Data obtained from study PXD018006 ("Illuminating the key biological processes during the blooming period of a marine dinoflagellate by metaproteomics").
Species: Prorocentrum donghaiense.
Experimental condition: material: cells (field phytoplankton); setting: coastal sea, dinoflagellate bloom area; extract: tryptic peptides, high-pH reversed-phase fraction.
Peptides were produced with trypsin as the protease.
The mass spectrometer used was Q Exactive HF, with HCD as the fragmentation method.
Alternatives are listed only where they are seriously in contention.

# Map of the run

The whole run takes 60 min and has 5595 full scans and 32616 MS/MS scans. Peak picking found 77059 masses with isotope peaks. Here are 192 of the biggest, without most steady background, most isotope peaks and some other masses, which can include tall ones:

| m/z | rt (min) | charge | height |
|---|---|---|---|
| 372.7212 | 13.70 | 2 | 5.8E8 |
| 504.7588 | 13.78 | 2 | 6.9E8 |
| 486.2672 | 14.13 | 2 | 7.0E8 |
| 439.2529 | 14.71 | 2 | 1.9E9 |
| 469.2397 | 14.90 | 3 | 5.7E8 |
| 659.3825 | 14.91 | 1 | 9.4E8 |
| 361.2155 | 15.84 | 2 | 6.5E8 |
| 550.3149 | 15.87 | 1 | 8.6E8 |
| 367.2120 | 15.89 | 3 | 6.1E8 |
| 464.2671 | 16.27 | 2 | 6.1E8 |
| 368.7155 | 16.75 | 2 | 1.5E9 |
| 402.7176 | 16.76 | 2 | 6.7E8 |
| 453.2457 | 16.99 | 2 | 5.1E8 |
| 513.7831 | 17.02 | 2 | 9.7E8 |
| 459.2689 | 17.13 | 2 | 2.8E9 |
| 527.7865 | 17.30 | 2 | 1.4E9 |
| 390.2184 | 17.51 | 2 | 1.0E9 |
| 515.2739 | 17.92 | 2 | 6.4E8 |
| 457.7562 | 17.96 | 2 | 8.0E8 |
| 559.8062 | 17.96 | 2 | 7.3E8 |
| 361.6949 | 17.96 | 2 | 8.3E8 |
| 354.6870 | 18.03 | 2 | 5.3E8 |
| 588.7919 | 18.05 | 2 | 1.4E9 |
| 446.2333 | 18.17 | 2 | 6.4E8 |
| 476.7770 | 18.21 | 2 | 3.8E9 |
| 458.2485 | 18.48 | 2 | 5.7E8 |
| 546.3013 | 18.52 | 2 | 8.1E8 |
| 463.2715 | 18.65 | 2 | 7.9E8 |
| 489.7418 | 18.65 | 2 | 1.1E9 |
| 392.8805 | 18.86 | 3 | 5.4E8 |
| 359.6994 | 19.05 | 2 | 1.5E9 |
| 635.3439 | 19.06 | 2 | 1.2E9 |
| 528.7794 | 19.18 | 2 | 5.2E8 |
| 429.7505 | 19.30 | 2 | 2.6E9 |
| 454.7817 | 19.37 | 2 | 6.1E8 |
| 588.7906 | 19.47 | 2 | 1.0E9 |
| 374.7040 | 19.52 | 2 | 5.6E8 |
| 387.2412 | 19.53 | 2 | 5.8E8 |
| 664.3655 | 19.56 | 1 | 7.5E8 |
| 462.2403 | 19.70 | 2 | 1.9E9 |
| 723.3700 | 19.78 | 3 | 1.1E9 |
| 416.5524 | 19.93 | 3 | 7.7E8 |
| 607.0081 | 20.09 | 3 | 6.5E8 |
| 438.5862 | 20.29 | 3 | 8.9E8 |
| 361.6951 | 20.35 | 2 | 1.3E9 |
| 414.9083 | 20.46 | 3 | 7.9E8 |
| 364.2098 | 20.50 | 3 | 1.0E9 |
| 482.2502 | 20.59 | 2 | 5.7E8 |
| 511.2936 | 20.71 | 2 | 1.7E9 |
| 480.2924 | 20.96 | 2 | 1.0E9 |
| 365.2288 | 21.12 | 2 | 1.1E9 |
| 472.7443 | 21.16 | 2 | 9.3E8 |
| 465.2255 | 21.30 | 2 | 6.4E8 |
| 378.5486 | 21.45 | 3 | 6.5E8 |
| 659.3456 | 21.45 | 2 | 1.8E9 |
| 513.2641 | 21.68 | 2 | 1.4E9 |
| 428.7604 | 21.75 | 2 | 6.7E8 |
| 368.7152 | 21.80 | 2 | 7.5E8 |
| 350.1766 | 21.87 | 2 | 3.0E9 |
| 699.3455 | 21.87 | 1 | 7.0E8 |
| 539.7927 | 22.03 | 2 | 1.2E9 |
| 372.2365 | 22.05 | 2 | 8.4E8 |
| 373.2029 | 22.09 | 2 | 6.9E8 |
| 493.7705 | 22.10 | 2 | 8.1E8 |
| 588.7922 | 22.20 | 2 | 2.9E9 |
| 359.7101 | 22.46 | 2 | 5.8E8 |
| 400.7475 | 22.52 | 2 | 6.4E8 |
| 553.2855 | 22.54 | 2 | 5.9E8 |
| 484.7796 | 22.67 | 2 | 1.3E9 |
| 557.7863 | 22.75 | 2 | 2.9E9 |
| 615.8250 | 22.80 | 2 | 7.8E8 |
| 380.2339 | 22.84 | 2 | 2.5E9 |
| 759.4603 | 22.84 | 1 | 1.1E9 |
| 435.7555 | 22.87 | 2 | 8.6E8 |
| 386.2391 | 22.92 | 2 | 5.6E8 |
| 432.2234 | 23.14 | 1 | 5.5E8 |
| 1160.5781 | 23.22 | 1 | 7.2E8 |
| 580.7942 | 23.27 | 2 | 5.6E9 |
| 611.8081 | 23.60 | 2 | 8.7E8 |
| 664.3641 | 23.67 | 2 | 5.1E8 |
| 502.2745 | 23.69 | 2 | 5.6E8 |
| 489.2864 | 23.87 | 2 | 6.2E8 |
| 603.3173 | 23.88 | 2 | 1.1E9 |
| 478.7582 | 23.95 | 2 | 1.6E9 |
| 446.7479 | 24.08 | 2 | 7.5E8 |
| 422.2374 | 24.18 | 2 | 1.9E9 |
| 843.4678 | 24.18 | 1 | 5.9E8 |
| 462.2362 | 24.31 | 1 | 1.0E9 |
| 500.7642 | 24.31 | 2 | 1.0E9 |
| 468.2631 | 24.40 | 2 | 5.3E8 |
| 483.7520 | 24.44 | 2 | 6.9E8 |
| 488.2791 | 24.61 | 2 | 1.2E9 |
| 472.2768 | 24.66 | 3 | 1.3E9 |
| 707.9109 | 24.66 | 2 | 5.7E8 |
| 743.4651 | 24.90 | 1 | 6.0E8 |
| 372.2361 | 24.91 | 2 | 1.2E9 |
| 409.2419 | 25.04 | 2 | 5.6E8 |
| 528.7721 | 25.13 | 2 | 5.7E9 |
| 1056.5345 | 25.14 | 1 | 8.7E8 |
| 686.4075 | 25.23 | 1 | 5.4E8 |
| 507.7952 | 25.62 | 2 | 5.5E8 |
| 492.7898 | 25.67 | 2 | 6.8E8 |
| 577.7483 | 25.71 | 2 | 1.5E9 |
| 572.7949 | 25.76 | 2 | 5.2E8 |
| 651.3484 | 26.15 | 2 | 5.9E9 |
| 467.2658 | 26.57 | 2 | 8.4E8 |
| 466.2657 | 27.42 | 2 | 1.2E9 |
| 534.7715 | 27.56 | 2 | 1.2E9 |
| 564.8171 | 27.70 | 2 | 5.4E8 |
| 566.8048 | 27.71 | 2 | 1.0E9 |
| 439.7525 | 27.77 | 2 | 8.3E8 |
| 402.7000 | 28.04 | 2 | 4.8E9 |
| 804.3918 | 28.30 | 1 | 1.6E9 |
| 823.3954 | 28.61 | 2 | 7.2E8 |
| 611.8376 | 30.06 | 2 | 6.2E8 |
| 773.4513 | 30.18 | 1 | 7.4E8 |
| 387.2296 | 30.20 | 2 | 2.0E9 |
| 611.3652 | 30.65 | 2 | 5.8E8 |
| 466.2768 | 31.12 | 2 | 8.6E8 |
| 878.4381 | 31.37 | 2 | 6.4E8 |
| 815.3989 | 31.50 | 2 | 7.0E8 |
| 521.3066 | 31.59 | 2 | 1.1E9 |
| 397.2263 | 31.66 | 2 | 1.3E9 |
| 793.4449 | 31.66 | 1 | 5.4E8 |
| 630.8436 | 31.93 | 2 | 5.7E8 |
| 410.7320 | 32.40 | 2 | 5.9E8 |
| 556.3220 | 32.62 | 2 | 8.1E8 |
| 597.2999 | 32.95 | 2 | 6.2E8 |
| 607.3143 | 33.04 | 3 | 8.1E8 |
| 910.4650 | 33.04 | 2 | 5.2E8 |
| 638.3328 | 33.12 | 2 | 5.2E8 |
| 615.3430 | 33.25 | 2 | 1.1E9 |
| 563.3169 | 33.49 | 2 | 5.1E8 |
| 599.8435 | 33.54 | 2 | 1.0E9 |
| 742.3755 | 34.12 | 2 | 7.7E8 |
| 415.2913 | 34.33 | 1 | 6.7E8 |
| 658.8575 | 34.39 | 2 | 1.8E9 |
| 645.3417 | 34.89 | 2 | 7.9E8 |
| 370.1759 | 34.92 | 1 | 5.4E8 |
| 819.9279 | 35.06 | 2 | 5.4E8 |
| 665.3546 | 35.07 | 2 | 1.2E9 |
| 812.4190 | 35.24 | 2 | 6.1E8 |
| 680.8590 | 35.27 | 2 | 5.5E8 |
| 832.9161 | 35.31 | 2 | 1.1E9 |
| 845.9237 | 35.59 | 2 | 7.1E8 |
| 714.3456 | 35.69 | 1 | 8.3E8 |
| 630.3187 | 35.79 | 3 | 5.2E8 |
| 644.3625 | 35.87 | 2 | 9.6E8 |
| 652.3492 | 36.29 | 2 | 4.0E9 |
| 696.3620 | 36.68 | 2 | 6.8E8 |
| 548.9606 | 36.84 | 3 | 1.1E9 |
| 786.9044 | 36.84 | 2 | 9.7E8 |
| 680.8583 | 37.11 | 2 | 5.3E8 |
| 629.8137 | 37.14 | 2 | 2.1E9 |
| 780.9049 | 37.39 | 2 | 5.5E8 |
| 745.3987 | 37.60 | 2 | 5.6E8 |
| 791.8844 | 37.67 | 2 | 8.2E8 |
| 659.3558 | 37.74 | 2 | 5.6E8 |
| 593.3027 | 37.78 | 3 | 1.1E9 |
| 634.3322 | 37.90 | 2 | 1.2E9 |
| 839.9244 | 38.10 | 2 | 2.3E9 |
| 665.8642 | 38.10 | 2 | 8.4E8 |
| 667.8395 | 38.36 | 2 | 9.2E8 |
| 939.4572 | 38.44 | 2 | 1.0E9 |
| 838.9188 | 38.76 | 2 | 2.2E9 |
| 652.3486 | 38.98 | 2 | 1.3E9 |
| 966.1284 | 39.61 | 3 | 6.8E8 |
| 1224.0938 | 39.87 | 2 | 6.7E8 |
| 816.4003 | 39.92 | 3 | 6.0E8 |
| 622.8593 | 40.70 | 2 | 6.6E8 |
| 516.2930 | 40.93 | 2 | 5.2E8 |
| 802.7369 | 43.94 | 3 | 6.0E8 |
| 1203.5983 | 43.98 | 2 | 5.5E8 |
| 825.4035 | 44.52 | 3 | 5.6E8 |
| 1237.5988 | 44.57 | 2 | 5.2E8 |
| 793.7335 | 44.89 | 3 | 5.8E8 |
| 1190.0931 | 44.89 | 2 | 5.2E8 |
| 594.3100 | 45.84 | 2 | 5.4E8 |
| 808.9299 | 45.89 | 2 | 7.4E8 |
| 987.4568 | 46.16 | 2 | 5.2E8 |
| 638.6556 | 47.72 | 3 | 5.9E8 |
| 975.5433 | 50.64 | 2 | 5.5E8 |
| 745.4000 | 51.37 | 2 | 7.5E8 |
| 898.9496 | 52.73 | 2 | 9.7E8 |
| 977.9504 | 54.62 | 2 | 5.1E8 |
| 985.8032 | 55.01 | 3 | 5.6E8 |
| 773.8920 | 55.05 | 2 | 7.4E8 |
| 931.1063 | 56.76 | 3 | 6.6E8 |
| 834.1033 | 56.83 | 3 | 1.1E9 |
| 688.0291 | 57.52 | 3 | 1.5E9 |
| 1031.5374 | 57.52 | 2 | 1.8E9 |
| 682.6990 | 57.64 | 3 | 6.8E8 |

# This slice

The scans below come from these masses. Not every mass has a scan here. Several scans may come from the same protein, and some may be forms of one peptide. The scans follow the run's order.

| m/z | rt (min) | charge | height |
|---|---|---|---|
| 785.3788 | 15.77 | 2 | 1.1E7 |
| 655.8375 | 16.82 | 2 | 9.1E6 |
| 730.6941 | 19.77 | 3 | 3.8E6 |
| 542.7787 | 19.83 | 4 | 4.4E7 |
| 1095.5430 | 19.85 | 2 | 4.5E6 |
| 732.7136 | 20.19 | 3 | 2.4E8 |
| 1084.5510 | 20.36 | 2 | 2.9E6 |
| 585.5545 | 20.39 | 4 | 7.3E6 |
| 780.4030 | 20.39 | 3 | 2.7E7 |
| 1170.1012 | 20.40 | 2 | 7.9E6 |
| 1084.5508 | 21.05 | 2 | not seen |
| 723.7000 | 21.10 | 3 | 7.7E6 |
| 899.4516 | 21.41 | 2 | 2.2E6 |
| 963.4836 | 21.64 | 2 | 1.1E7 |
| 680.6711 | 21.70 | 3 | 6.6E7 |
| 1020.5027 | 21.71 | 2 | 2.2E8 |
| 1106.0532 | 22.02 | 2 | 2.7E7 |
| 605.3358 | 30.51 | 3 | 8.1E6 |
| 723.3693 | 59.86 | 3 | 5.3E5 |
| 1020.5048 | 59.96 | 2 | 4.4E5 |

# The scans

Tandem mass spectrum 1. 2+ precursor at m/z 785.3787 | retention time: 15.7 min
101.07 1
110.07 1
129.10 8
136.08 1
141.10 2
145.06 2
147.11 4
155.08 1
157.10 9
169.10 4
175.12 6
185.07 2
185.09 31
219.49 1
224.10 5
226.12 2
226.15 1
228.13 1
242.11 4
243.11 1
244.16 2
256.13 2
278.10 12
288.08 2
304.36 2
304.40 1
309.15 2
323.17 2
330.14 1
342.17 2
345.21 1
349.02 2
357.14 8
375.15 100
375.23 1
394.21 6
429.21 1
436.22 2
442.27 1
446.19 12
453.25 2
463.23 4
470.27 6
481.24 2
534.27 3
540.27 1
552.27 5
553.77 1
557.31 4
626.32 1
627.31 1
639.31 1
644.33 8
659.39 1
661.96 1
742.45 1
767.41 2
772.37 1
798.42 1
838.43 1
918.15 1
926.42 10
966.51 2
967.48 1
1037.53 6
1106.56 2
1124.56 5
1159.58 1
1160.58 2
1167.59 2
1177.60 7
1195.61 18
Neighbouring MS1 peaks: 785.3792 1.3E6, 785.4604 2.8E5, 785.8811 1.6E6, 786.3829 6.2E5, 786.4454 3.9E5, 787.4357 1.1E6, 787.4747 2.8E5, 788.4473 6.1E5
Best match: KNQVSSPGPAASAPSGD (very strong, 99%)
What each peak is: 101.07 -> imm(Q), 141.10 -> int PA-CO, 145.06 -> int SG, 155.08 -> int PG, 157.10 -> int SP-CO, 169.10 -> int PA, 185.09 -> int SP, 224.10 -> int SPG-H2O, 226.12 -> b2-NH3+, 228.13 -> int QV, 242.11 -> int SPG, 243.11 -> int NQ, 256.13 -> int SAP, 278.10 -> y3+, 323.17 -> int PGPA, 342.17 -> int NQV, 357.14 -> y4-H2O+, 375.15 -> y4+, 394.21 -> int PGPAA, 429.21 -> int NQVS, 442.27 -> a4+, 446.19 -> y5+, 453.25 -> b4-NH3+, 470.27 -> b4+, 481.24 -> int PGPAAS, 540.27 -> b5-NH3+, 557.31 -> b5+, 626.32 -> b6-H2O+, 627.31 -> b6-NH3+, 644.33 -> b6+, 798.42 -> b8+, 926.42 -> y11+, 966.51 -> b10+, 1037.53 -> b11+, 1106.56 -> b12-H2O+, 1124.56 -> b12+, 1177.60 -> b13-H2O+, 1195.61 -> b13+

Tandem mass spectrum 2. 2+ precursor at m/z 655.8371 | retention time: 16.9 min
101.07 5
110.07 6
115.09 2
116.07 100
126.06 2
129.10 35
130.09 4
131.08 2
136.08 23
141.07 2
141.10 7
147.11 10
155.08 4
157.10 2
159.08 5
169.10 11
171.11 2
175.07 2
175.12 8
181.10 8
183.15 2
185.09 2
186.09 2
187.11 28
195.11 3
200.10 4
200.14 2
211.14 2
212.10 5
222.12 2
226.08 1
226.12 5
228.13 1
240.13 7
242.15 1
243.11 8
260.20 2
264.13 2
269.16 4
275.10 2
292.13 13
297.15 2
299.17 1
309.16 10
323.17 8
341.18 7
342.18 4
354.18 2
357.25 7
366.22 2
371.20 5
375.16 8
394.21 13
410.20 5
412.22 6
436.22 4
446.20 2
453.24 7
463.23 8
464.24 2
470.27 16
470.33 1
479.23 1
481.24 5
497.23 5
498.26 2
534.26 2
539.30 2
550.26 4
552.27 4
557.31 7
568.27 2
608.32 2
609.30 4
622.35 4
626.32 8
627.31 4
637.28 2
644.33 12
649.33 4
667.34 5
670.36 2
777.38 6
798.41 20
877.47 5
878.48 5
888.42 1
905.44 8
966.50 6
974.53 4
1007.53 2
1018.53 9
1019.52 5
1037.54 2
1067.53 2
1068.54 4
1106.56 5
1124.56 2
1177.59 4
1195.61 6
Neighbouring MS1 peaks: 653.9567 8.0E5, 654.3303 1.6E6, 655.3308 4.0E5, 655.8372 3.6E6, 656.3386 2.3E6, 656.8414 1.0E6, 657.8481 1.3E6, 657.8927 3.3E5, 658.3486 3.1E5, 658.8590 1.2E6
Relative to scan 1, the neutral mass is about 259.08 Da lighter. Shared peaks include that scan's b4+, b5+, b6+, b8+, b10+, b11+, b12+ and b13+. Shifted by that mass: scan 1's y4+ to 116.07 (y1+ here), y5+ to 187.11 (y2+ here), y11+ to 667.34 (y8+ here).
Best match: KNQVSSPGPAASAP (very strong, 99%)
What each peak is: 101.07 -> imm(Q), 116.07 -> y1+, 131.08 -> int AS-CO, 141.07 -> int AS-H2O, 155.08 -> int PG, 157.10 -> int SP-CO, 159.08 -> int AS, 169.10 -> y2-H2O+, 175.07 -> int SS, 185.09 -> int SP, 187.11 -> y2+, 200.14 -> int QV-CO, 226.12 -> b2-NH3+, 228.13 -> int QV, 240.13 -> int PAA, 243.11 -> int NQ, 297.15 -> int GPAA, 323.17 -> int PGPA, 342.18 -> int NQV, 354.18 -> b3-NH3+, 371.20 -> b3+, 394.21 -> int PGPAA, 453.24 -> b4-NH3+, 470.27 -> b4+, 481.24 -> int PGPAAS, 539.30 -> b5-H2O+, 552.27 -> y7-H2O+, 557.31 -> b5+, 626.32 -> b6-H2O+, 627.31 -> b6-NH3+, 644.33 -> b6+, 649.33 -> y8-H2O+, 667.34 -> y8+, 798.41 -> b8+, 966.50 -> b10+, 1019.52 -> b11-H2O+, 1037.54 -> b11+, 1106.56 -> b12-H2O+, 1124.56 -> b12+, 1177.59 -> b13-H2O+, 1195.61 -> b13+

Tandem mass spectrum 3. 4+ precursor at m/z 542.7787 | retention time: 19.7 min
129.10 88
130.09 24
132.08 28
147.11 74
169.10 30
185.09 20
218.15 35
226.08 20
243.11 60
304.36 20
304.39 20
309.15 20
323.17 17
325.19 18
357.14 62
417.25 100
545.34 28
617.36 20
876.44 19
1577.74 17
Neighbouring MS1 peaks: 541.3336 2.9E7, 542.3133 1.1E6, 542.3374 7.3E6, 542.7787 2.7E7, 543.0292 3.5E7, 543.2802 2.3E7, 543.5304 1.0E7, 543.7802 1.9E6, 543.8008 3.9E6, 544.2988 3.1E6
Best match: KNQVSSPGPAASAPSGDSIGAAAK (weak, 60%); another sequence or form (weak, 40%)
What each peak is: 129.10 -> y1-H2O+, 130.09 -> y1-NH3+, 147.11 -> y1+, 218.15 -> y2+, 323.17 -> int PGPA, 357.14 -> int PSGD, 417.25 -> y5+, 617.36 -> y7+, 876.44 -> y10+

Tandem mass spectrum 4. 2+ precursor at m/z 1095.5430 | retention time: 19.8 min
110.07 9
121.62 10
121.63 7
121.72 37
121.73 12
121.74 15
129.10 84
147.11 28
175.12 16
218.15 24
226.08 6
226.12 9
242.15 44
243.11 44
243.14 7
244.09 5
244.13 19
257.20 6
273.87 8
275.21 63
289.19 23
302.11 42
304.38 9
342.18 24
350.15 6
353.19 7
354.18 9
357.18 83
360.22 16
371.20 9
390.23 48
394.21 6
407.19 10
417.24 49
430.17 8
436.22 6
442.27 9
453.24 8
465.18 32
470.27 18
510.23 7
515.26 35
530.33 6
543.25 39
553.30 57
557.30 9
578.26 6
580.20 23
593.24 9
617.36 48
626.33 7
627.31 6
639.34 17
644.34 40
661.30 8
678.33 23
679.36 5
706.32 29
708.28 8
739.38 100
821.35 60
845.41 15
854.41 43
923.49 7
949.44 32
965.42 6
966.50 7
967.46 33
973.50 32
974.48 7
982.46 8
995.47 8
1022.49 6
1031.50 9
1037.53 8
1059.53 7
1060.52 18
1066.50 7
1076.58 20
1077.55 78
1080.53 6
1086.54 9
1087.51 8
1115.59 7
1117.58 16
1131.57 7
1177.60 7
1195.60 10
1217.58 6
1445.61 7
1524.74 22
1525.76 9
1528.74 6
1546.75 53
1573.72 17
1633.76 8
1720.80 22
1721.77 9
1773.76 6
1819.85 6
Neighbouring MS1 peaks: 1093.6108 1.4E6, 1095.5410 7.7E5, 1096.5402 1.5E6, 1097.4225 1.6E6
Relative to scan 1, this peptide measures about 620.33 Da heavier. Shared peaks include scan 1's b4+, b5+, b6+, b10+, b11+ and b13+. Moved by the same mass: scan 1's y4+ to 995.47 (y11+ here), y5+ to 1066.50 (y12+ here), y11+ to 1546.75 (y18+ here).
Best match: KNQVSSPGPAASAPSGDSIGAAAK with a sodium ion in place of a proton (+21.982 Da) (unlocalised) (strong, 90%)
What each peak is: 129.10 -> y1-H2O+, 147.11 -> y1+, 218.15 -> y2+, 226.12 -> b2-NH3+, 242.15 -> int IGA, 243.14 -> b2+, 289.19 -> y3+, 342.18 -> int NQV, 353.19 -> b3-H2O+, 354.18 -> b3-NH3+, 360.22 -> y4+, 371.20 -> b3+, 394.21 -> int PGPAA, 417.24 -> y5+, 442.27 -> a4+, 453.24 -> b4-NH3+, 470.27 -> b4+, 530.33 -> y6+, 557.30 -> b5+, 617.36 -> y7+, 626.33 -> b6-H2O+, 627.31 -> b6-NH3+, 644.34 -> b6+, 966.50 -> b10+, 974.48 -> y22++, 995.47 -> y11+, 1022.49 -> b23++, 1031.50 -> y23++, 1037.53 -> b11+, 1066.50 -> y12+, 1086.54 -> parent-H2O++, 1177.60 -> b13-H2O+, 1195.60 -> b13+, 1528.74 -> y18-H2O+, 1546.75 -> y18+, 1573.72 -> b17+, 1633.76 -> y19+, 1720.80 -> y20+, 1819.85 -> y21+

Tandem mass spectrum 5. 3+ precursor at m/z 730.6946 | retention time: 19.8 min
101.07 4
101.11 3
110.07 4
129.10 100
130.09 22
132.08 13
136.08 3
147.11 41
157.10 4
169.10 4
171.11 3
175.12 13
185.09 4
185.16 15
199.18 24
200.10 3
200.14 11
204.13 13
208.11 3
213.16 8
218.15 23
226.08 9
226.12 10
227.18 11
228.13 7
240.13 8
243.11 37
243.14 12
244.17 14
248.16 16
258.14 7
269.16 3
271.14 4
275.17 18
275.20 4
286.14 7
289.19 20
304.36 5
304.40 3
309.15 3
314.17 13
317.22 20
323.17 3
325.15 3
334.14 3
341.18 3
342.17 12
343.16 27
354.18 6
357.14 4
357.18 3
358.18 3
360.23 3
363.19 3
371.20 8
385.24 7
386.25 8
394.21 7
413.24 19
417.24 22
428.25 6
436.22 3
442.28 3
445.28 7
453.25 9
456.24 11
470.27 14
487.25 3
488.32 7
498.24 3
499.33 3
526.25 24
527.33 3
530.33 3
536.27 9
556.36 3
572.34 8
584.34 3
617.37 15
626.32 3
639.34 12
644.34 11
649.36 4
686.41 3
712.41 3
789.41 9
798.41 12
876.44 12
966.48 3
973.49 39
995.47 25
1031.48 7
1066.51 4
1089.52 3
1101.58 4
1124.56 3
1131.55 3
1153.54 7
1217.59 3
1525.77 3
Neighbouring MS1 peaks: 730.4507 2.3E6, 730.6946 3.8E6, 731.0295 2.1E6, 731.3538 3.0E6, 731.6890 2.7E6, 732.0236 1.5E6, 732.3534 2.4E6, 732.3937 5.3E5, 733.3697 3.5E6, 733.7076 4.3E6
Same neutral mass and time as scan 4, whose y3+, y4+, y5+, y6+, y7+, y11+, y12+ and y23++ are here too. So it is probably the same peptide, though this scan can't settle it alone.
Best match: unknown

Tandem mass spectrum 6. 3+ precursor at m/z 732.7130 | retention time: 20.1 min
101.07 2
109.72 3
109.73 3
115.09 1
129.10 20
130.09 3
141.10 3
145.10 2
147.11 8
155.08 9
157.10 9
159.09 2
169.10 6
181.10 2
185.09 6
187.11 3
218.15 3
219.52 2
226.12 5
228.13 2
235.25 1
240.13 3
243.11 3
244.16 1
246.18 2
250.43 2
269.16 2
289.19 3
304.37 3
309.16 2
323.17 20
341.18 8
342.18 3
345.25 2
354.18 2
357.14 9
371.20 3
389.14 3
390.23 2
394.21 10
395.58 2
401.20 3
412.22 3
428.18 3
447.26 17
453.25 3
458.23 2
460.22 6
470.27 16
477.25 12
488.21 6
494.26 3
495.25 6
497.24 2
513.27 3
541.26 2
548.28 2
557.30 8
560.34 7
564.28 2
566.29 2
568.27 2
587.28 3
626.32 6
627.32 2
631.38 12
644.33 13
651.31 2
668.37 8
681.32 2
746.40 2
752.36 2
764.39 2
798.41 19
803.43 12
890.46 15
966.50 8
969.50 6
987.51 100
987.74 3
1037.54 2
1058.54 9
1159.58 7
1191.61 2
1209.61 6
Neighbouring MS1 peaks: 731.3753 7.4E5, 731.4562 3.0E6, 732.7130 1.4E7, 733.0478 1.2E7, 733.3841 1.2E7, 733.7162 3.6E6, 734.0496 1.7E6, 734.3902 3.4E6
Best match: unidentified

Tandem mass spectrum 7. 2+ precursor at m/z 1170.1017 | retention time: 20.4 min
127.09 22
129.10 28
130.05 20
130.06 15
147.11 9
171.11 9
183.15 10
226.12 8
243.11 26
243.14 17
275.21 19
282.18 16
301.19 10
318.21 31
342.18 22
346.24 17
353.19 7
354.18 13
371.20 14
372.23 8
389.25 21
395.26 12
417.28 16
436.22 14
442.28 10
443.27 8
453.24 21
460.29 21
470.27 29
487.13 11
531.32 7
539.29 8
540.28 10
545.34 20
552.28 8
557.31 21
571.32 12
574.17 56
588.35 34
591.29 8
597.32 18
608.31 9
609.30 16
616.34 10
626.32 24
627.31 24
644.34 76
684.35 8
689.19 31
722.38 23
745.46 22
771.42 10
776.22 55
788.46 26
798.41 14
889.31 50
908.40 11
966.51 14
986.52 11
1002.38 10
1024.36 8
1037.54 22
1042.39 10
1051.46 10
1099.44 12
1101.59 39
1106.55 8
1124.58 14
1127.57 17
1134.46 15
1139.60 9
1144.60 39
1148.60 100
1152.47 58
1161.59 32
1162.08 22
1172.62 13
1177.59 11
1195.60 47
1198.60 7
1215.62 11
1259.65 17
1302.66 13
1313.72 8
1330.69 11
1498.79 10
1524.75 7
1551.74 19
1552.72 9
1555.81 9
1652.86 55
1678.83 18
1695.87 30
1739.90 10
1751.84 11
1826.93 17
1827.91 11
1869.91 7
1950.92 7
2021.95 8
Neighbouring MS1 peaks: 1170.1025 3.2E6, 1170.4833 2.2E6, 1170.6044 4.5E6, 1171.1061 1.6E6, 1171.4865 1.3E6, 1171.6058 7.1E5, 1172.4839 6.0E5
Against scan 1, this peptide measures about 769.45 Da heavier. Shared peaks include scan 1's b4+, b5+, b6+, b8+, b10+, b11+, b12+ and b13+. Shifted by that mass: that scan's y4+ to 1144.60 (y12+ here), y5+ to 1215.62 (y13+ here), y11+ to 1695.87 (y19+ here).
Best match: KNQVSSPGPAASAPSGDSIGAAAK[Carbamyl]K (strong, 90%)
What each peak is: 129.10 -> y1-H2O+, 147.11 -> y1+, 171.11 -> int IG, 226.12 -> b2-NH3+, 243.11 -> int NQ, 243.14 -> b2+, 301.19 -> y2-NH3+, 318.21 -> y2+, 342.18 -> int NQV, 353.19 -> b3-H2O+, 354.18 -> b3-NH3+, 371.20 -> b3+, 372.23 -> y3-NH3+, 389.25 -> y3+, 442.28 -> y4-H2O+, 443.27 -> y4-NH3+, 453.24 -> b4-NH3+, 460.29 -> y4+, 470.27 -> b4+, 531.32 -> y5+, 539.29 -> b5-H2O+, 540.28 -> b5-NH3+, 557.31 -> b5+, 571.32 -> y6-NH3+, 588.35 -> y6+, 608.31 -> y13++, 616.34 -> a6+, 626.32 -> b6-H2O+, 627.31 -> b6-NH3+, 644.34 -> b6+, 771.42 -> y8-NH3+, 788.46 -> y8+, 798.41 -> b8+, 966.51 -> b10+, 1037.54 -> b11+, 1106.55 -> b12-H2O+, 1124.58 -> b12+, 1127.57 -> y12-NH3+, 1144.60 -> y12+, 1161.59 -> parent-NH3++, 1177.59 -> b13-H2O+, 1195.60 -> b13+, 1198.60 -> y13-NH3+, 1215.62 -> y13+, 1302.66 -> y14+, 1524.75 -> y17-NH3+, 1551.74 -> b17+, 1678.83 -> y19-NH3+, 1695.87 -> y19+, 1751.84 -> b19+, 1869.91 -> y21+, 1950.92 -> b22+

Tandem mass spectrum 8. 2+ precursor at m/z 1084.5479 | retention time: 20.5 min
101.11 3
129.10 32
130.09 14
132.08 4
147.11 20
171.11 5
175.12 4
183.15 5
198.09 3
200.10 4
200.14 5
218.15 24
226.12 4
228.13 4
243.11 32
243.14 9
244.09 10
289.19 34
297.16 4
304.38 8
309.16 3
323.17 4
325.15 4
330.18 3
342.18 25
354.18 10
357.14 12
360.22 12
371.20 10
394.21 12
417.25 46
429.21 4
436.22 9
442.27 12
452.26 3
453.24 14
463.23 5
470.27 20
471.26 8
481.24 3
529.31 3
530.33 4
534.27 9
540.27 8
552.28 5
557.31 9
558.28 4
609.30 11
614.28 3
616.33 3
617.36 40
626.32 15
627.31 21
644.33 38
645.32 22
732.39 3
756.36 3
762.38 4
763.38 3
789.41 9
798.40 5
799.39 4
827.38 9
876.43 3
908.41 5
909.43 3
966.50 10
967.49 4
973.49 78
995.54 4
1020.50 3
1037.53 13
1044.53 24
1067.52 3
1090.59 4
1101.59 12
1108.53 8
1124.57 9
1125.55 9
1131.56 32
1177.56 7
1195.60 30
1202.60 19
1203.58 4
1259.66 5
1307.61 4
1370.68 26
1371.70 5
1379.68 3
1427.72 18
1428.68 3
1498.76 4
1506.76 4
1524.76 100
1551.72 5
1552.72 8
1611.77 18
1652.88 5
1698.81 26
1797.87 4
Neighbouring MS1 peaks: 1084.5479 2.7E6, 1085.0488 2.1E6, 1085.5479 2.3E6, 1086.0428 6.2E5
Relative to scan 4, this peptide measures about 21.99 Da lighter. The peaks in common include scan 4's b13+, y1+, y2+, y3+, y4+, y5+, y6+ and y7+. Shifted by that mass: that scan's b17+ to 1551.72, y11+ to 973.49, y12+ to 1044.53, y18+ to 1524.76, y19+ to 1611.77.
Best match: KNQVSSPGPAASAPSGDSIGAAAK (very strong, 99%)
What each peak is: 101.11 -> a1+, 129.10 -> y1-H2O+, 130.09 -> y1-NH3+, 147.11 -> y1+, 171.11 -> int IG, 200.10 -> int GAA, 200.14 -> y2-H2O+, 218.15 -> y2+, 226.12 -> b2-NH3+, 228.13 -> int QV, 243.11 -> int NQ, 243.14 -> b2+, 289.19 -> y3+, 297.16 -> int GPAA, 323.17 -> int PGPA, 342.18 -> int NQV, 354.18 -> b3-NH3+, 357.14 -> int PSGD, 360.22 -> y4+, 371.20 -> b3+, 394.21 -> int PGPAA, 417.25 -> y5+, 429.21 -> int NQVS, 442.27 -> a4+, 452.26 -> b4-H2O+, 453.24 -> b4-NH3+, 470.27 -> b4+, 481.24 -> int PGPAAS, 529.31 -> a5+, 530.33 -> y6+, 540.27 -> b5-NH3+, 557.31 -> b5+, 617.36 -> y7+, 626.32 -> b6-H2O+, 627.31 -> b6-NH3+, 644.33 -> b6+, 732.39 -> y8+, 789.41 -> y9+, 798.40 -> b8+, 876.43 -> y10+, 966.50 -> b10+, 973.49 -> y11+, 1020.50 -> y23++, 1037.53 -> b11+, 1044.53 -> y12+, 1124.57 -> b12+, 1131.56 -> y13+, 1195.60 -> b13+, 1202.60 -> y14+, 1370.68 -> y16+, 1379.68 -> b15+, 1427.72 -> y17+, 1506.76 -> y18-H2O+, 1524.76 -> y18+, 1551.72 -> b17+, 1552.72 -> b17+ 13C, 1611.77 -> y19+, 1698.81 -> y20+

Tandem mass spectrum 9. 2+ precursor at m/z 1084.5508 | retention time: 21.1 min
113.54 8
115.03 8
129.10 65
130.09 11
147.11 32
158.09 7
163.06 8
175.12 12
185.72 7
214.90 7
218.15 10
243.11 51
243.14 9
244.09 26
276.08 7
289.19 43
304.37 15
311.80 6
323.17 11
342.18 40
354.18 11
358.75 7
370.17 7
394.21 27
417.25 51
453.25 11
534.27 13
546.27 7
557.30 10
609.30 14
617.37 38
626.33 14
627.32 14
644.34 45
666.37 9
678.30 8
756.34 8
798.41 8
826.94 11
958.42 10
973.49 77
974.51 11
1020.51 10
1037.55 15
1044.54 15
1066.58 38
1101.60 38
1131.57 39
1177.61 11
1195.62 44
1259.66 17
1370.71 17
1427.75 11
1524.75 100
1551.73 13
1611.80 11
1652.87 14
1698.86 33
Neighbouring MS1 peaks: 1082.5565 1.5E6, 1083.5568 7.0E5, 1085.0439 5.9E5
The same precursor as scan 8. Shared peaks include that scan's y5+, y7+, y11+, y12+, y13+, y18+, y19+ and y23++.
Best match: KNQVSSPGPAASAPSGDSIGAAAK (very strong, 99%)
What each peak is: 129.10 -> y1-H2O+, 130.09 -> y1-NH3+, 147.11 -> y1+, 218.15 -> y2+, 243.11 -> int NQ, 243.14 -> b2+, 289.19 -> y3+, 323.17 -> int PGPA, 342.18 -> int NQV, 354.18 -> b3-NH3+, 394.21 -> int PGPAA, 417.25 -> y5+, 453.25 -> b4-NH3+, 557.30 -> b5+, 617.37 -> y7+, 626.33 -> b6-H2O+, 627.32 -> b6-NH3+, 644.34 -> b6+, 798.41 -> b8+, 973.49 -> y11+, 1020.51 -> y23++, 1037.55 -> b11+, 1044.54 -> y12+, 1131.57 -> y13+, 1177.61 -> b13-H2O+, 1195.62 -> b13+, 1370.71 -> y16+, 1524.75 -> y18+, 1551.73 -> b17+, 1611.80 -> y19+, 1698.86 -> y20+

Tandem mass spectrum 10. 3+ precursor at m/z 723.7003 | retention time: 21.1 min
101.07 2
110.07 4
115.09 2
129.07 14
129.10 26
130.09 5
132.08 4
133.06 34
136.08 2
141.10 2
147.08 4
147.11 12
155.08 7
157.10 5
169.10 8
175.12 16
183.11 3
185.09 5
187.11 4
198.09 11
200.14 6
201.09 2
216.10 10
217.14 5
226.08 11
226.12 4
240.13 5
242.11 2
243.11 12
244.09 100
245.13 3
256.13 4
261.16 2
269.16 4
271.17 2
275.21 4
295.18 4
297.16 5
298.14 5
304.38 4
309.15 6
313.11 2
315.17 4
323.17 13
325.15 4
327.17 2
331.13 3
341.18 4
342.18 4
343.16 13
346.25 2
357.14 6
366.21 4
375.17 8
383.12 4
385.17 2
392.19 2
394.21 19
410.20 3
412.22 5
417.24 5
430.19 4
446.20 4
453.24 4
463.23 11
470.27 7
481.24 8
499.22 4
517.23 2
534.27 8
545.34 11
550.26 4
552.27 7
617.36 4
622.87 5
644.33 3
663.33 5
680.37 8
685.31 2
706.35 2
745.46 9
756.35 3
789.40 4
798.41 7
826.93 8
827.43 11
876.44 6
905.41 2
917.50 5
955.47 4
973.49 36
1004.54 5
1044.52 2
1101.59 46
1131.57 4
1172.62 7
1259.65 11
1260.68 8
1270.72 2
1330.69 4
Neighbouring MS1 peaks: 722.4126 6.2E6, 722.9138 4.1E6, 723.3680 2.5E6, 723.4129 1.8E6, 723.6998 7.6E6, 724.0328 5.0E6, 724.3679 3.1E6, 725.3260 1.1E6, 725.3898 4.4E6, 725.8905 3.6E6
Best match: N[Deamidated]QVSSPGPAASAPSGDSIGAAAKK (moderate, 70%); NQ[Deamidated]VSSPGPAASAPSGDSIGAAAKK (very weak, 25%)
What each peak is for the leading candidate: 101.07 -> imm(Q), 129.10 -> y1-H2O+, 130.09 -> y1-NH3+, 147.11 -> y1+, 216.10 -> a2+, 226.08 -> b2-H2O+, 226.12 -> int GPA, 240.13 -> int PAA, 242.11 -> int SPG, 244.09 -> b2+, 256.13 -> int SAP, 271.17 -> int AAK, 275.21 -> y2+, 297.16 -> int GPAA, 315.17 -> a3+, 323.17 -> int PGPA, 325.15 -> b3-H2O+, 327.17 -> int PAAS, 343.16 -> b3+, 346.25 -> y3+, 357.14 -> int PSGD, 394.21 -> int PGPAA, 430.19 -> b4+, 481.24 -> int PGPAAS, 499.22 -> b5-H2O+, 517.23 -> b5+, 545.34 -> y6+, 745.46 -> y8+, 826.93 -> y19++, 827.43 -> y19++ 13C, 917.50 -> y10+, 1004.54 -> y11+, 1101.59 -> y12+, 1172.62 -> y13+, 1259.65 -> y14+, 1330.69 -> y15+

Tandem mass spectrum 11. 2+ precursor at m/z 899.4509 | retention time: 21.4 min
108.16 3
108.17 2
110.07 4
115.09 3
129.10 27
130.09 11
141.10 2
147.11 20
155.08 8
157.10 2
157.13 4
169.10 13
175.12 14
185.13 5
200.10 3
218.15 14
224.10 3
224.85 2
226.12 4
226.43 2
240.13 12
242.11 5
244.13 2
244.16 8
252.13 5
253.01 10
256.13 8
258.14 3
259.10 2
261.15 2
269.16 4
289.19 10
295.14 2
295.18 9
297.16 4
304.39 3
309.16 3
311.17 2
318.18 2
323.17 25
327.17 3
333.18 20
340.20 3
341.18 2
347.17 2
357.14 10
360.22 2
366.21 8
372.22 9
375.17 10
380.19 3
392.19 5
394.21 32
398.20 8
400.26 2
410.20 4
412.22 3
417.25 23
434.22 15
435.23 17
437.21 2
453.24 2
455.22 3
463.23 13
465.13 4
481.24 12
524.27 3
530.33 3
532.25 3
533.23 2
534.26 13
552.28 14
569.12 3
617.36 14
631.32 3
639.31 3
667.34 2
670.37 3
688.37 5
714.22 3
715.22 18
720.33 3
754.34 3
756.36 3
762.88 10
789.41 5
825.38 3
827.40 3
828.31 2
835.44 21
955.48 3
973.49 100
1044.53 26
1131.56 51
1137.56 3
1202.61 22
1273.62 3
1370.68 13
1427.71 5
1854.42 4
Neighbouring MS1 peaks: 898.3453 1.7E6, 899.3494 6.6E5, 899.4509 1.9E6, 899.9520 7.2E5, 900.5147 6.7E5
Relative to scan 8, this peptide measures about 370.19 Da lighter. The peaks in common include that scan's y7+, y9+, y11+, y12+, y13+, y14+, y16+ and y17+. Shifted by that mass: scan 8's b11+ to 667.34 (b8+ here).
Best match: VSSPGPAASAPSGDSIGAAAK (very strong, 99%)
What each peak is: 129.10 -> y1-H2O+, 130.09 -> y1-NH3+, 147.11 -> y1+, 155.08 -> int PG, 169.10 -> b2-H2O+, 200.10 -> int GAA, 218.15 -> y2+, 224.10 -> int SPG-H2O, 226.12 -> int GPA, 240.13 -> int PAA, 242.11 -> int SPG, 252.13 -> int PGP, 256.13 -> b3-H2O+, 258.14 -> int SIG, 289.19 -> y3+, 297.16 -> int GPAA, 323.17 -> int PGPA, 327.17 -> int PAAS, 357.14 -> int PSGD, 360.22 -> y4+, 394.21 -> int PGPAA, 398.20 -> int PAASA, 410.20 -> b5-H2O+, 417.25 -> y5+, 481.24 -> int PGPAAS, 530.33 -> y6+, 617.36 -> y7+, 667.34 -> b8+, 762.88 -> y18++, 789.41 -> y9+, 955.48 -> y11-H2O+, 973.49 -> y11+, 1044.53 -> y12+, 1131.56 -> y13+, 1202.61 -> y14+, 1273.62 -> y15+, 1370.68 -> y16+, 1427.71 -> y17+

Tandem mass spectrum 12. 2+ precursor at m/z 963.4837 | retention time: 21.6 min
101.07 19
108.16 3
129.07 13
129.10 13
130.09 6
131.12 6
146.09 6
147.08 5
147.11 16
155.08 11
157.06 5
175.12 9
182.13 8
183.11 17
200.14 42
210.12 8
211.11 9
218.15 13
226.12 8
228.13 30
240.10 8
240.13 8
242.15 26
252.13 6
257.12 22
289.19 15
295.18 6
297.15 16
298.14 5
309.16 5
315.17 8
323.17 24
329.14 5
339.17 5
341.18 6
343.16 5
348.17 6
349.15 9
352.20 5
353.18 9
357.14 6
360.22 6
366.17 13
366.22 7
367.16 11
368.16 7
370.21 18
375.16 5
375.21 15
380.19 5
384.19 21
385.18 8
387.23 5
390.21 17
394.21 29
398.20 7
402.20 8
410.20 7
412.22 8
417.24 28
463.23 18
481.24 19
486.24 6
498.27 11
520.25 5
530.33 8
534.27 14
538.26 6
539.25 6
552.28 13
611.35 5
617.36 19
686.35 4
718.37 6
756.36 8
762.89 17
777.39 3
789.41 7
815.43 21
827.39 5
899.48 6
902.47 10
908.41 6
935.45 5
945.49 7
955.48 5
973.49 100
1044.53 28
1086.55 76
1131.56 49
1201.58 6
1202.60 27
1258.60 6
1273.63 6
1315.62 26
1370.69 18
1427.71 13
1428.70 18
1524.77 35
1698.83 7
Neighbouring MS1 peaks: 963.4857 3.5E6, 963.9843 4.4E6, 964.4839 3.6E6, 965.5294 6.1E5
Compared with scan 11, the neutral mass is about 128.07 Da heavier. The peaks in common include that scan's y11+, y12+, y13+, y14+, y15+, y16+, y17+ and y18++.
Best match: QVSSPGPAASAPSGDSIGAAAK (very strong, 99%)
What each peak is: 101.07 -> a1+, 129.07 -> int GA, 129.10 -> y1-H2O+, 130.09 -> y1-NH3+, 147.11 -> y1+, 155.08 -> int PG, 200.14 -> a2+, 210.12 -> b2-H2O+, 211.11 -> b2-NH3+, 218.15 -> y2+, 226.12 -> int GPA, 228.13 -> b2+, 240.13 -> int PAA, 242.15 -> int IGA, 252.13 -> int PGP, 289.19 -> y3+, 297.15 -> b3-H2O+, 298.14 -> b3-NH3+, 315.17 -> b3+, 323.17 -> int PGPA, 329.14 -> int SSPG, 339.17 -> int SPGP, 343.16 -> int SAPS, 357.14 -> int PSGD, 360.22 -> y4+, 384.19 -> b4-H2O+, 394.21 -> int PGPAA, 398.20 -> int PAASA, 402.20 -> b4+, 417.24 -> y5+, 481.24 -> b5-H2O+, 530.33 -> y6+, 538.26 -> b6-H2O+, 539.25 -> b6-NH3+, 617.36 -> y7+, 762.89 -> y18++, 777.39 -> b9-H2O+, 789.41 -> y9+, 935.45 -> b11-H2O+, 955.48 -> y11-H2O+, 973.49 -> y11+, 1044.53 -> y12+, 1131.56 -> y13+, 1202.60 -> y14+, 1273.63 -> y15+, 1370.69 -> y16+, 1427.71 -> y17+, 1428.70 -> y17+ 13C, 1524.77 -> y18+, 1698.83 -> y20+

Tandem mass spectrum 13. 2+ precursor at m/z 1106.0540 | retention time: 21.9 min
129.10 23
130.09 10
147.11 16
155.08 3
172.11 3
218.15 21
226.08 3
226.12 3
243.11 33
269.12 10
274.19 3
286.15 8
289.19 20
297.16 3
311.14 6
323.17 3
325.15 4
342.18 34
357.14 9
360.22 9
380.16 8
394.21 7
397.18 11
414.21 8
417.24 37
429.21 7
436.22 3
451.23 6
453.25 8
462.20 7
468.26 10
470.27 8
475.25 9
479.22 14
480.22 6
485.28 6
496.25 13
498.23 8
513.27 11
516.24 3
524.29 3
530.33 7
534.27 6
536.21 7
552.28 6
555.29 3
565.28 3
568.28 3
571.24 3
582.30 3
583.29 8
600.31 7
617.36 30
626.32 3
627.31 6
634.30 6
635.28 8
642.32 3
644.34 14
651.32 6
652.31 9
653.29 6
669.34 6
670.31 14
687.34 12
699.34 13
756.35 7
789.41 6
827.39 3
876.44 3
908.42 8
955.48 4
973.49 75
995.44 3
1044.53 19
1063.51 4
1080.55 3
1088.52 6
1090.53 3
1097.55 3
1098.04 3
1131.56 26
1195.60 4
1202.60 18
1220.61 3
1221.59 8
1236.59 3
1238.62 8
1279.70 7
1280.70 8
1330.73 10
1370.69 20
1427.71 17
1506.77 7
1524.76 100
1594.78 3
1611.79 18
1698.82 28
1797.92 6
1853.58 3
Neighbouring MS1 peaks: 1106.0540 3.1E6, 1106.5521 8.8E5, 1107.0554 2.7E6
Against scan 9, this peptide measures about 43.01 Da heavier. Shared peaks include scan 9's y7+, y11+, y12+, y13+, y16+, y18+, y19+ and y20+. Moved by the same mass: that scan's b2+ to 286.15, b5+ to 600.31, b6+ to 687.34, b11+ to 1080.55, b13+ to 1238.62.
Best match: K[Carbamyl]NQVSSPGPAASAPSGDSIGAAAK (weak, 60%); [Carbamyl]-KNQVSSPGPAASAPSGDSIGAAAK (very weak, 30%)
What each peak is for the leading candidate: 129.10 -> y1-H2O+, 130.09 -> y1-NH3+, 147.11 -> y1+, 155.08 -> int PG, 218.15 -> y2+, 226.12 -> int GPA, 243.11 -> int NQ, 269.12 -> b2-NH3+, 286.15 -> b2+, 289.19 -> y3+, 297.16 -> int GPAA, 323.17 -> int PGPA, 342.18 -> int NQV, 357.14 -> int PSGD, 360.22 -> y4+, 394.21 -> int PGPAA, 397.18 -> b3-NH3+, 414.21 -> b3+, 417.24 -> y5+, 429.21 -> int NQVS, 485.28 -> a4+, 496.25 -> b4-NH3+, 513.27 -> b4+, 530.33 -> y6+, 582.30 -> b5-H2O+, 583.29 -> b5-NH3+, 600.31 -> b5+, 617.36 -> y7+, 669.34 -> b6-H2O+, 670.31 -> b6-NH3+, 687.34 -> b6+, 789.41 -> y9+, 876.44 -> y10+, 955.48 -> y11-H2O+, 973.49 -> y11+, 1044.53 -> y12+, 1063.51 -> b11-NH3+, 1080.55 -> b11+, 1097.55 -> parent-NH3++, 1131.56 -> y13+, 1202.60 -> y14+, 1220.61 -> b13-H2O+, 1221.59 -> b13-NH3+, 1238.62 -> b13+, 1370.69 -> y16+, 1427.71 -> y17+, 1506.77 -> y18-H2O+, 1524.76 -> y18+, 1594.78 -> y19-NH3+, 1611.79 -> y19+, 1698.82 -> y20+

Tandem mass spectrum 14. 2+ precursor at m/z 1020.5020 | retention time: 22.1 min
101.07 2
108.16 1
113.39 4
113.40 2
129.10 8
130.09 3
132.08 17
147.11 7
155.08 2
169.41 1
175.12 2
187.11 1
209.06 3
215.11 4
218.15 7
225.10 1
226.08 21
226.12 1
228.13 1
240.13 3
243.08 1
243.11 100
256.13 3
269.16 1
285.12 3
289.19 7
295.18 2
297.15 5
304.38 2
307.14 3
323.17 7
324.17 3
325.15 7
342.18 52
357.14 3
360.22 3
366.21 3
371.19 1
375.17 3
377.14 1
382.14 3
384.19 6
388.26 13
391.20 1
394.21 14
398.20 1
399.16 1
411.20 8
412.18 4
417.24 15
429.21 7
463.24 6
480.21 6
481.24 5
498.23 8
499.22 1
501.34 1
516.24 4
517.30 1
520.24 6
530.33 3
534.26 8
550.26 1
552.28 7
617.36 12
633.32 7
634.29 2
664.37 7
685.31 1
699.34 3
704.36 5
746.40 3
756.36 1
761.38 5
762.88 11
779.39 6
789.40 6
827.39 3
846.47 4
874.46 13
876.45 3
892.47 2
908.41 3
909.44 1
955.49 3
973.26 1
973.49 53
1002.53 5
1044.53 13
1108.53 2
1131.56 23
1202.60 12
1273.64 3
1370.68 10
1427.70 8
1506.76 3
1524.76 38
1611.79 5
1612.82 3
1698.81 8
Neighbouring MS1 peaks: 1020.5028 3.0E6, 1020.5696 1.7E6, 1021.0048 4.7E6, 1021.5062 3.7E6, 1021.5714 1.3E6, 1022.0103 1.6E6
Compared with scan 12, this peptide measures about 114.04 Da heavier. The peaks in common include that scan's y13+, y14+, y15+, y16+, y17+, y18+, y18++ and y20+. Moved by the same mass: that scan's b2+ to 342.18 (b3+ here), b3+ to 429.21 (b4+ here), b4+ to 516.24 (b5+ here).
Best match: NQVSSPGPAASAPSGDSIGAAAK (very strong, 99%)
What each peak is: 101.07 -> imm(Q), 129.10 -> y1-H2O+, 130.09 -> y1-NH3+, 147.11 -> y1+, 155.08 -> int PG, 187.11 -> int VS, 215.11 -> a2+, 218.15 -> y2+, 225.10 -> b2-H2O+, 226.08 -> b2-NH3+, 226.12 -> int GPA, 228.13 -> int QV, 240.13 -> int PAA, 243.11 -> b2+, 256.13 -> int SAP, 289.19 -> y3+, 297.15 -> int GPAA, 323.17 -> int PGPA, 324.17 -> b3-H2O+, 325.15 -> b3-NH3+, 342.18 -> b3+, 357.14 -> int PSGD, 360.22 -> y4+, 371.19 -> int VSSP, 394.21 -> int PGPAA, 398.20 -> int PAASA, 411.20 -> b4-H2O+, 412.18 -> b4-NH3+, 417.24 -> y5+, 429.21 -> b4+, 498.23 -> b5-H2O+, 516.24 -> b5+, 530.33 -> y6+, 617.36 -> y7+, 762.88 -> y18++, 789.40 -> y9+, 876.45 -> y10+, 909.44 -> b10+, 955.49 -> y11-H2O+, 973.49 -> y11+, 1044.53 -> y12+, 1131.56 -> y13+, 1202.60 -> y14+, 1273.64 -> y15+, 1370.68 -> y16+, 1427.70 -> y17+, 1506.76 -> y18-H2O+, 1524.76 -> y18+, 1611.79 -> y19+, 1698.81 -> y20+

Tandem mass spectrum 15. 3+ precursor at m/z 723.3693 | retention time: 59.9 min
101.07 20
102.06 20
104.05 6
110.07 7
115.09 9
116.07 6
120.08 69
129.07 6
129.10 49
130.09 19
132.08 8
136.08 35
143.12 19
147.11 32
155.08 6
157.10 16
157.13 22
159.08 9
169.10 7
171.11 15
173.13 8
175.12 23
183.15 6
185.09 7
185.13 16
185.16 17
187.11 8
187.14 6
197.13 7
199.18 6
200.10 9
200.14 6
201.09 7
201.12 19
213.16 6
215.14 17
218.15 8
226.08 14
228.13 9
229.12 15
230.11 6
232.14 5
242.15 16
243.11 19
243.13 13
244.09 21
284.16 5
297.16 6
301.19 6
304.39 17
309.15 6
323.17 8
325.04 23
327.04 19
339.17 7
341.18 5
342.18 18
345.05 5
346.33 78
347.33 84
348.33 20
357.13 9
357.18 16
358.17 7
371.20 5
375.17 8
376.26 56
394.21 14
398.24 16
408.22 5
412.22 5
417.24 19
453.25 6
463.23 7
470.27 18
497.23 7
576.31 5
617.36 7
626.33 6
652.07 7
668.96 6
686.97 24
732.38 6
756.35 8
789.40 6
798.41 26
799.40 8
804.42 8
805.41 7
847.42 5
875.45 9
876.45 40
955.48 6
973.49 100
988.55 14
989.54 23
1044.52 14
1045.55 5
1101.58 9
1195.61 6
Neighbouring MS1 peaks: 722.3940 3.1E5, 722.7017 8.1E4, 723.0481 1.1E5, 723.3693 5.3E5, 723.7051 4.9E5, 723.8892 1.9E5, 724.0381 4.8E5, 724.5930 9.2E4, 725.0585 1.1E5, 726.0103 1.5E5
Same neutral mass as scan 9, in a different charge state, but 39 min later. Shared peaks include that scan's b8+, b13+, y1+, y2+, y5+, y7+, y11+ and y12+.
Best match: KNQVSSPGPAASAPSGDSIGAAAK (very strong, 99%)
What each peak is: 101.07 -> imm(Q), 129.10 -> y1-H2O+, 130.09 -> y1-NH3+, 147.11 -> y1+, 200.10 -> int GAA, 200.14 -> y2-H2O+, 201.12 -> y2-NH3+, 218.15 -> y2+, 230.11 -> int AAS, 242.15 -> int IGA, 297.16 -> int GPAA, 323.17 -> int PGPA, 339.17 -> int SPGP, 342.18 -> int NQV, 371.20 -> b3+, 394.21 -> int PGPAA, 417.24 -> y5+, 453.25 -> b4-NH3+, 470.27 -> b4+, 617.36 -> y7+, 626.33 -> b6-H2O+, 732.38 -> y8+, 789.40 -> y9+, 798.41 -> b8+, 876.45 -> y10+, 955.48 -> y11-H2O+, 973.49 -> y11+, 1044.52 -> y12+, 1195.61 -> b13+

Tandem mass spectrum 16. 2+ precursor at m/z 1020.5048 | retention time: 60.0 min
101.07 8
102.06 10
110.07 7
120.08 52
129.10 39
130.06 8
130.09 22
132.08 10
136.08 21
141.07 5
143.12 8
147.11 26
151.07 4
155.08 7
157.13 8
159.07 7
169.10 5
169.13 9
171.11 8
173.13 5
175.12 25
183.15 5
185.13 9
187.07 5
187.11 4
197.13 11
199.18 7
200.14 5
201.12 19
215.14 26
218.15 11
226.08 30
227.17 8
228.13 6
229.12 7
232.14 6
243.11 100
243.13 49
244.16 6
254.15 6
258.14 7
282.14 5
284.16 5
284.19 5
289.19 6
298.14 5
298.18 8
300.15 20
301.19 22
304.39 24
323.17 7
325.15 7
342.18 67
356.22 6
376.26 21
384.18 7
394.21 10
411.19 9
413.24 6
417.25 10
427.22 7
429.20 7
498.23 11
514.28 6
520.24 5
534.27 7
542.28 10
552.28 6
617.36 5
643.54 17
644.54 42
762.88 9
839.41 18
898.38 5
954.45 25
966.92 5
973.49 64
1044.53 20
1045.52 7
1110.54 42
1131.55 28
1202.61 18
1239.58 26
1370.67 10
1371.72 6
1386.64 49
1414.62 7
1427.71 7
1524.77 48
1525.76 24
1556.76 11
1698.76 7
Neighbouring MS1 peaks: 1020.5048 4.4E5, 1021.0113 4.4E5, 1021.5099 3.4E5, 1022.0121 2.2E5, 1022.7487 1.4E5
The same precursor as scan 14, but 38 min later. The peaks in common include that scan's y11+, y12+, y13+, y14+, y16+, y17+, y18+ and y18++.
Best match: NQVSSPGPAASAPSGDSIGAAAK (very strong, 99%)
What each peak is: 101.07 -> imm(Q), 129.10 -> y1-H2O+, 130.09 -> y1-NH3+, 147.11 -> y1+, 200.14 -> y2-H2O+, 201.12 -> y2-NH3+, 218.15 -> y2+, 226.08 -> b2-NH3+, 243.11 -> b2+, 258.14 -> int SIG, 289.19 -> y3+, 323.17 -> int PGPA, 325.15 -> b3-NH3+, 342.18 -> b3+, 394.21 -> int PGPAA, 411.19 -> b4-H2O+, 417.25 -> y5+, 498.23 -> b5-H2O+, 617.36 -> y7+, 762.88 -> y18++, 973.49 -> y11+, 1044.53 -> y12+, 1131.55 -> y13+, 1202.61 -> y14+, 1370.67 -> y16+, 1427.71 -> y17+, 1524.77 -> y18+

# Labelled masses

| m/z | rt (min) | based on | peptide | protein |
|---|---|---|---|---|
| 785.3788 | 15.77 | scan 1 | KNQVSSPGPAASAPSGD | PCP |
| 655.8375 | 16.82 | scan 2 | KNQVSSPGPAASAP | PCP |
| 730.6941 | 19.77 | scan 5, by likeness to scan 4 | KNQVSSPGPAASAPSGDSIGAAAK + a sodium ion in place of a proton (+21.982 Da) (site open) | PCP |
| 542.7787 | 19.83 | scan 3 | KNQVSSPGPAASAPSGDSIGAAAK (uncertain) | PCP, if the peptide is right |
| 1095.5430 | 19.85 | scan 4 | KNQVSSPGPAASAPSGDSIGAAAK + a sodium ion in place of a proton (+21.982 Da) (site open) | PCP |
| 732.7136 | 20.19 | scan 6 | not assigned | - |
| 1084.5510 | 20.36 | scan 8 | KNQVSSPGPAASAPSGDSIGAAAK | PCP |
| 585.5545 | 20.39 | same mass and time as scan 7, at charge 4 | KNQVSSPGPAASAPSGDSIGAAAK[Carbamyl]K | PCP |
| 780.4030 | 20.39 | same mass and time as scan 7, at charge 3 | KNQVSSPGPAASAPSGDSIGAAAK[Carbamyl]K | PCP |
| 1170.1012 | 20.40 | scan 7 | KNQVSSPGPAASAPSGDSIGAAAK[Carbamyl]K | PCP |
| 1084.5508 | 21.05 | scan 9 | KNQVSSPGPAASAPSGDSIGAAAK | PCP |
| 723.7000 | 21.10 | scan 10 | N[Deamidated]QVSSPGPAASAPSGDSIGAAAKK (site uncertain) | PCP |
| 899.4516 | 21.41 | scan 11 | VSSPGPAASAPSGDSIGAAAK | PCP |
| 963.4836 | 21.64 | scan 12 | QVSSPGPAASAPSGDSIGAAAK | PCP |
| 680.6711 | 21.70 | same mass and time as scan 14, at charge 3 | NQVSSPGPAASAPSGDSIGAAAK | PCP |
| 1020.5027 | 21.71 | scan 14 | NQVSSPGPAASAPSGDSIGAAAK | PCP |
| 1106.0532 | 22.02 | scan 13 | K[Carbamyl]NQVSSPGPAASAPSGDSIGAAAK (site uncertain) | PCP |
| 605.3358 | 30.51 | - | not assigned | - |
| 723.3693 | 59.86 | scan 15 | KNQVSSPGPAASAPSGDSIGAAAK | PCP |
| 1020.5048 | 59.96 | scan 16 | NQVSSPGPAASAPSGDSIGAAAK | PCP |

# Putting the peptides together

- Scans 1, 2, 4, 7, 8, 9, 10, 11, 12, 13, 14, 15 and 16: 8 peptides of Peridinin-chlorophyll a-binding protein (PCP, A0A2U8YM09, Prorocentrum donghaiense). These scans cover residues 201-225 of its 365 residues. Scan 3 may belong here too.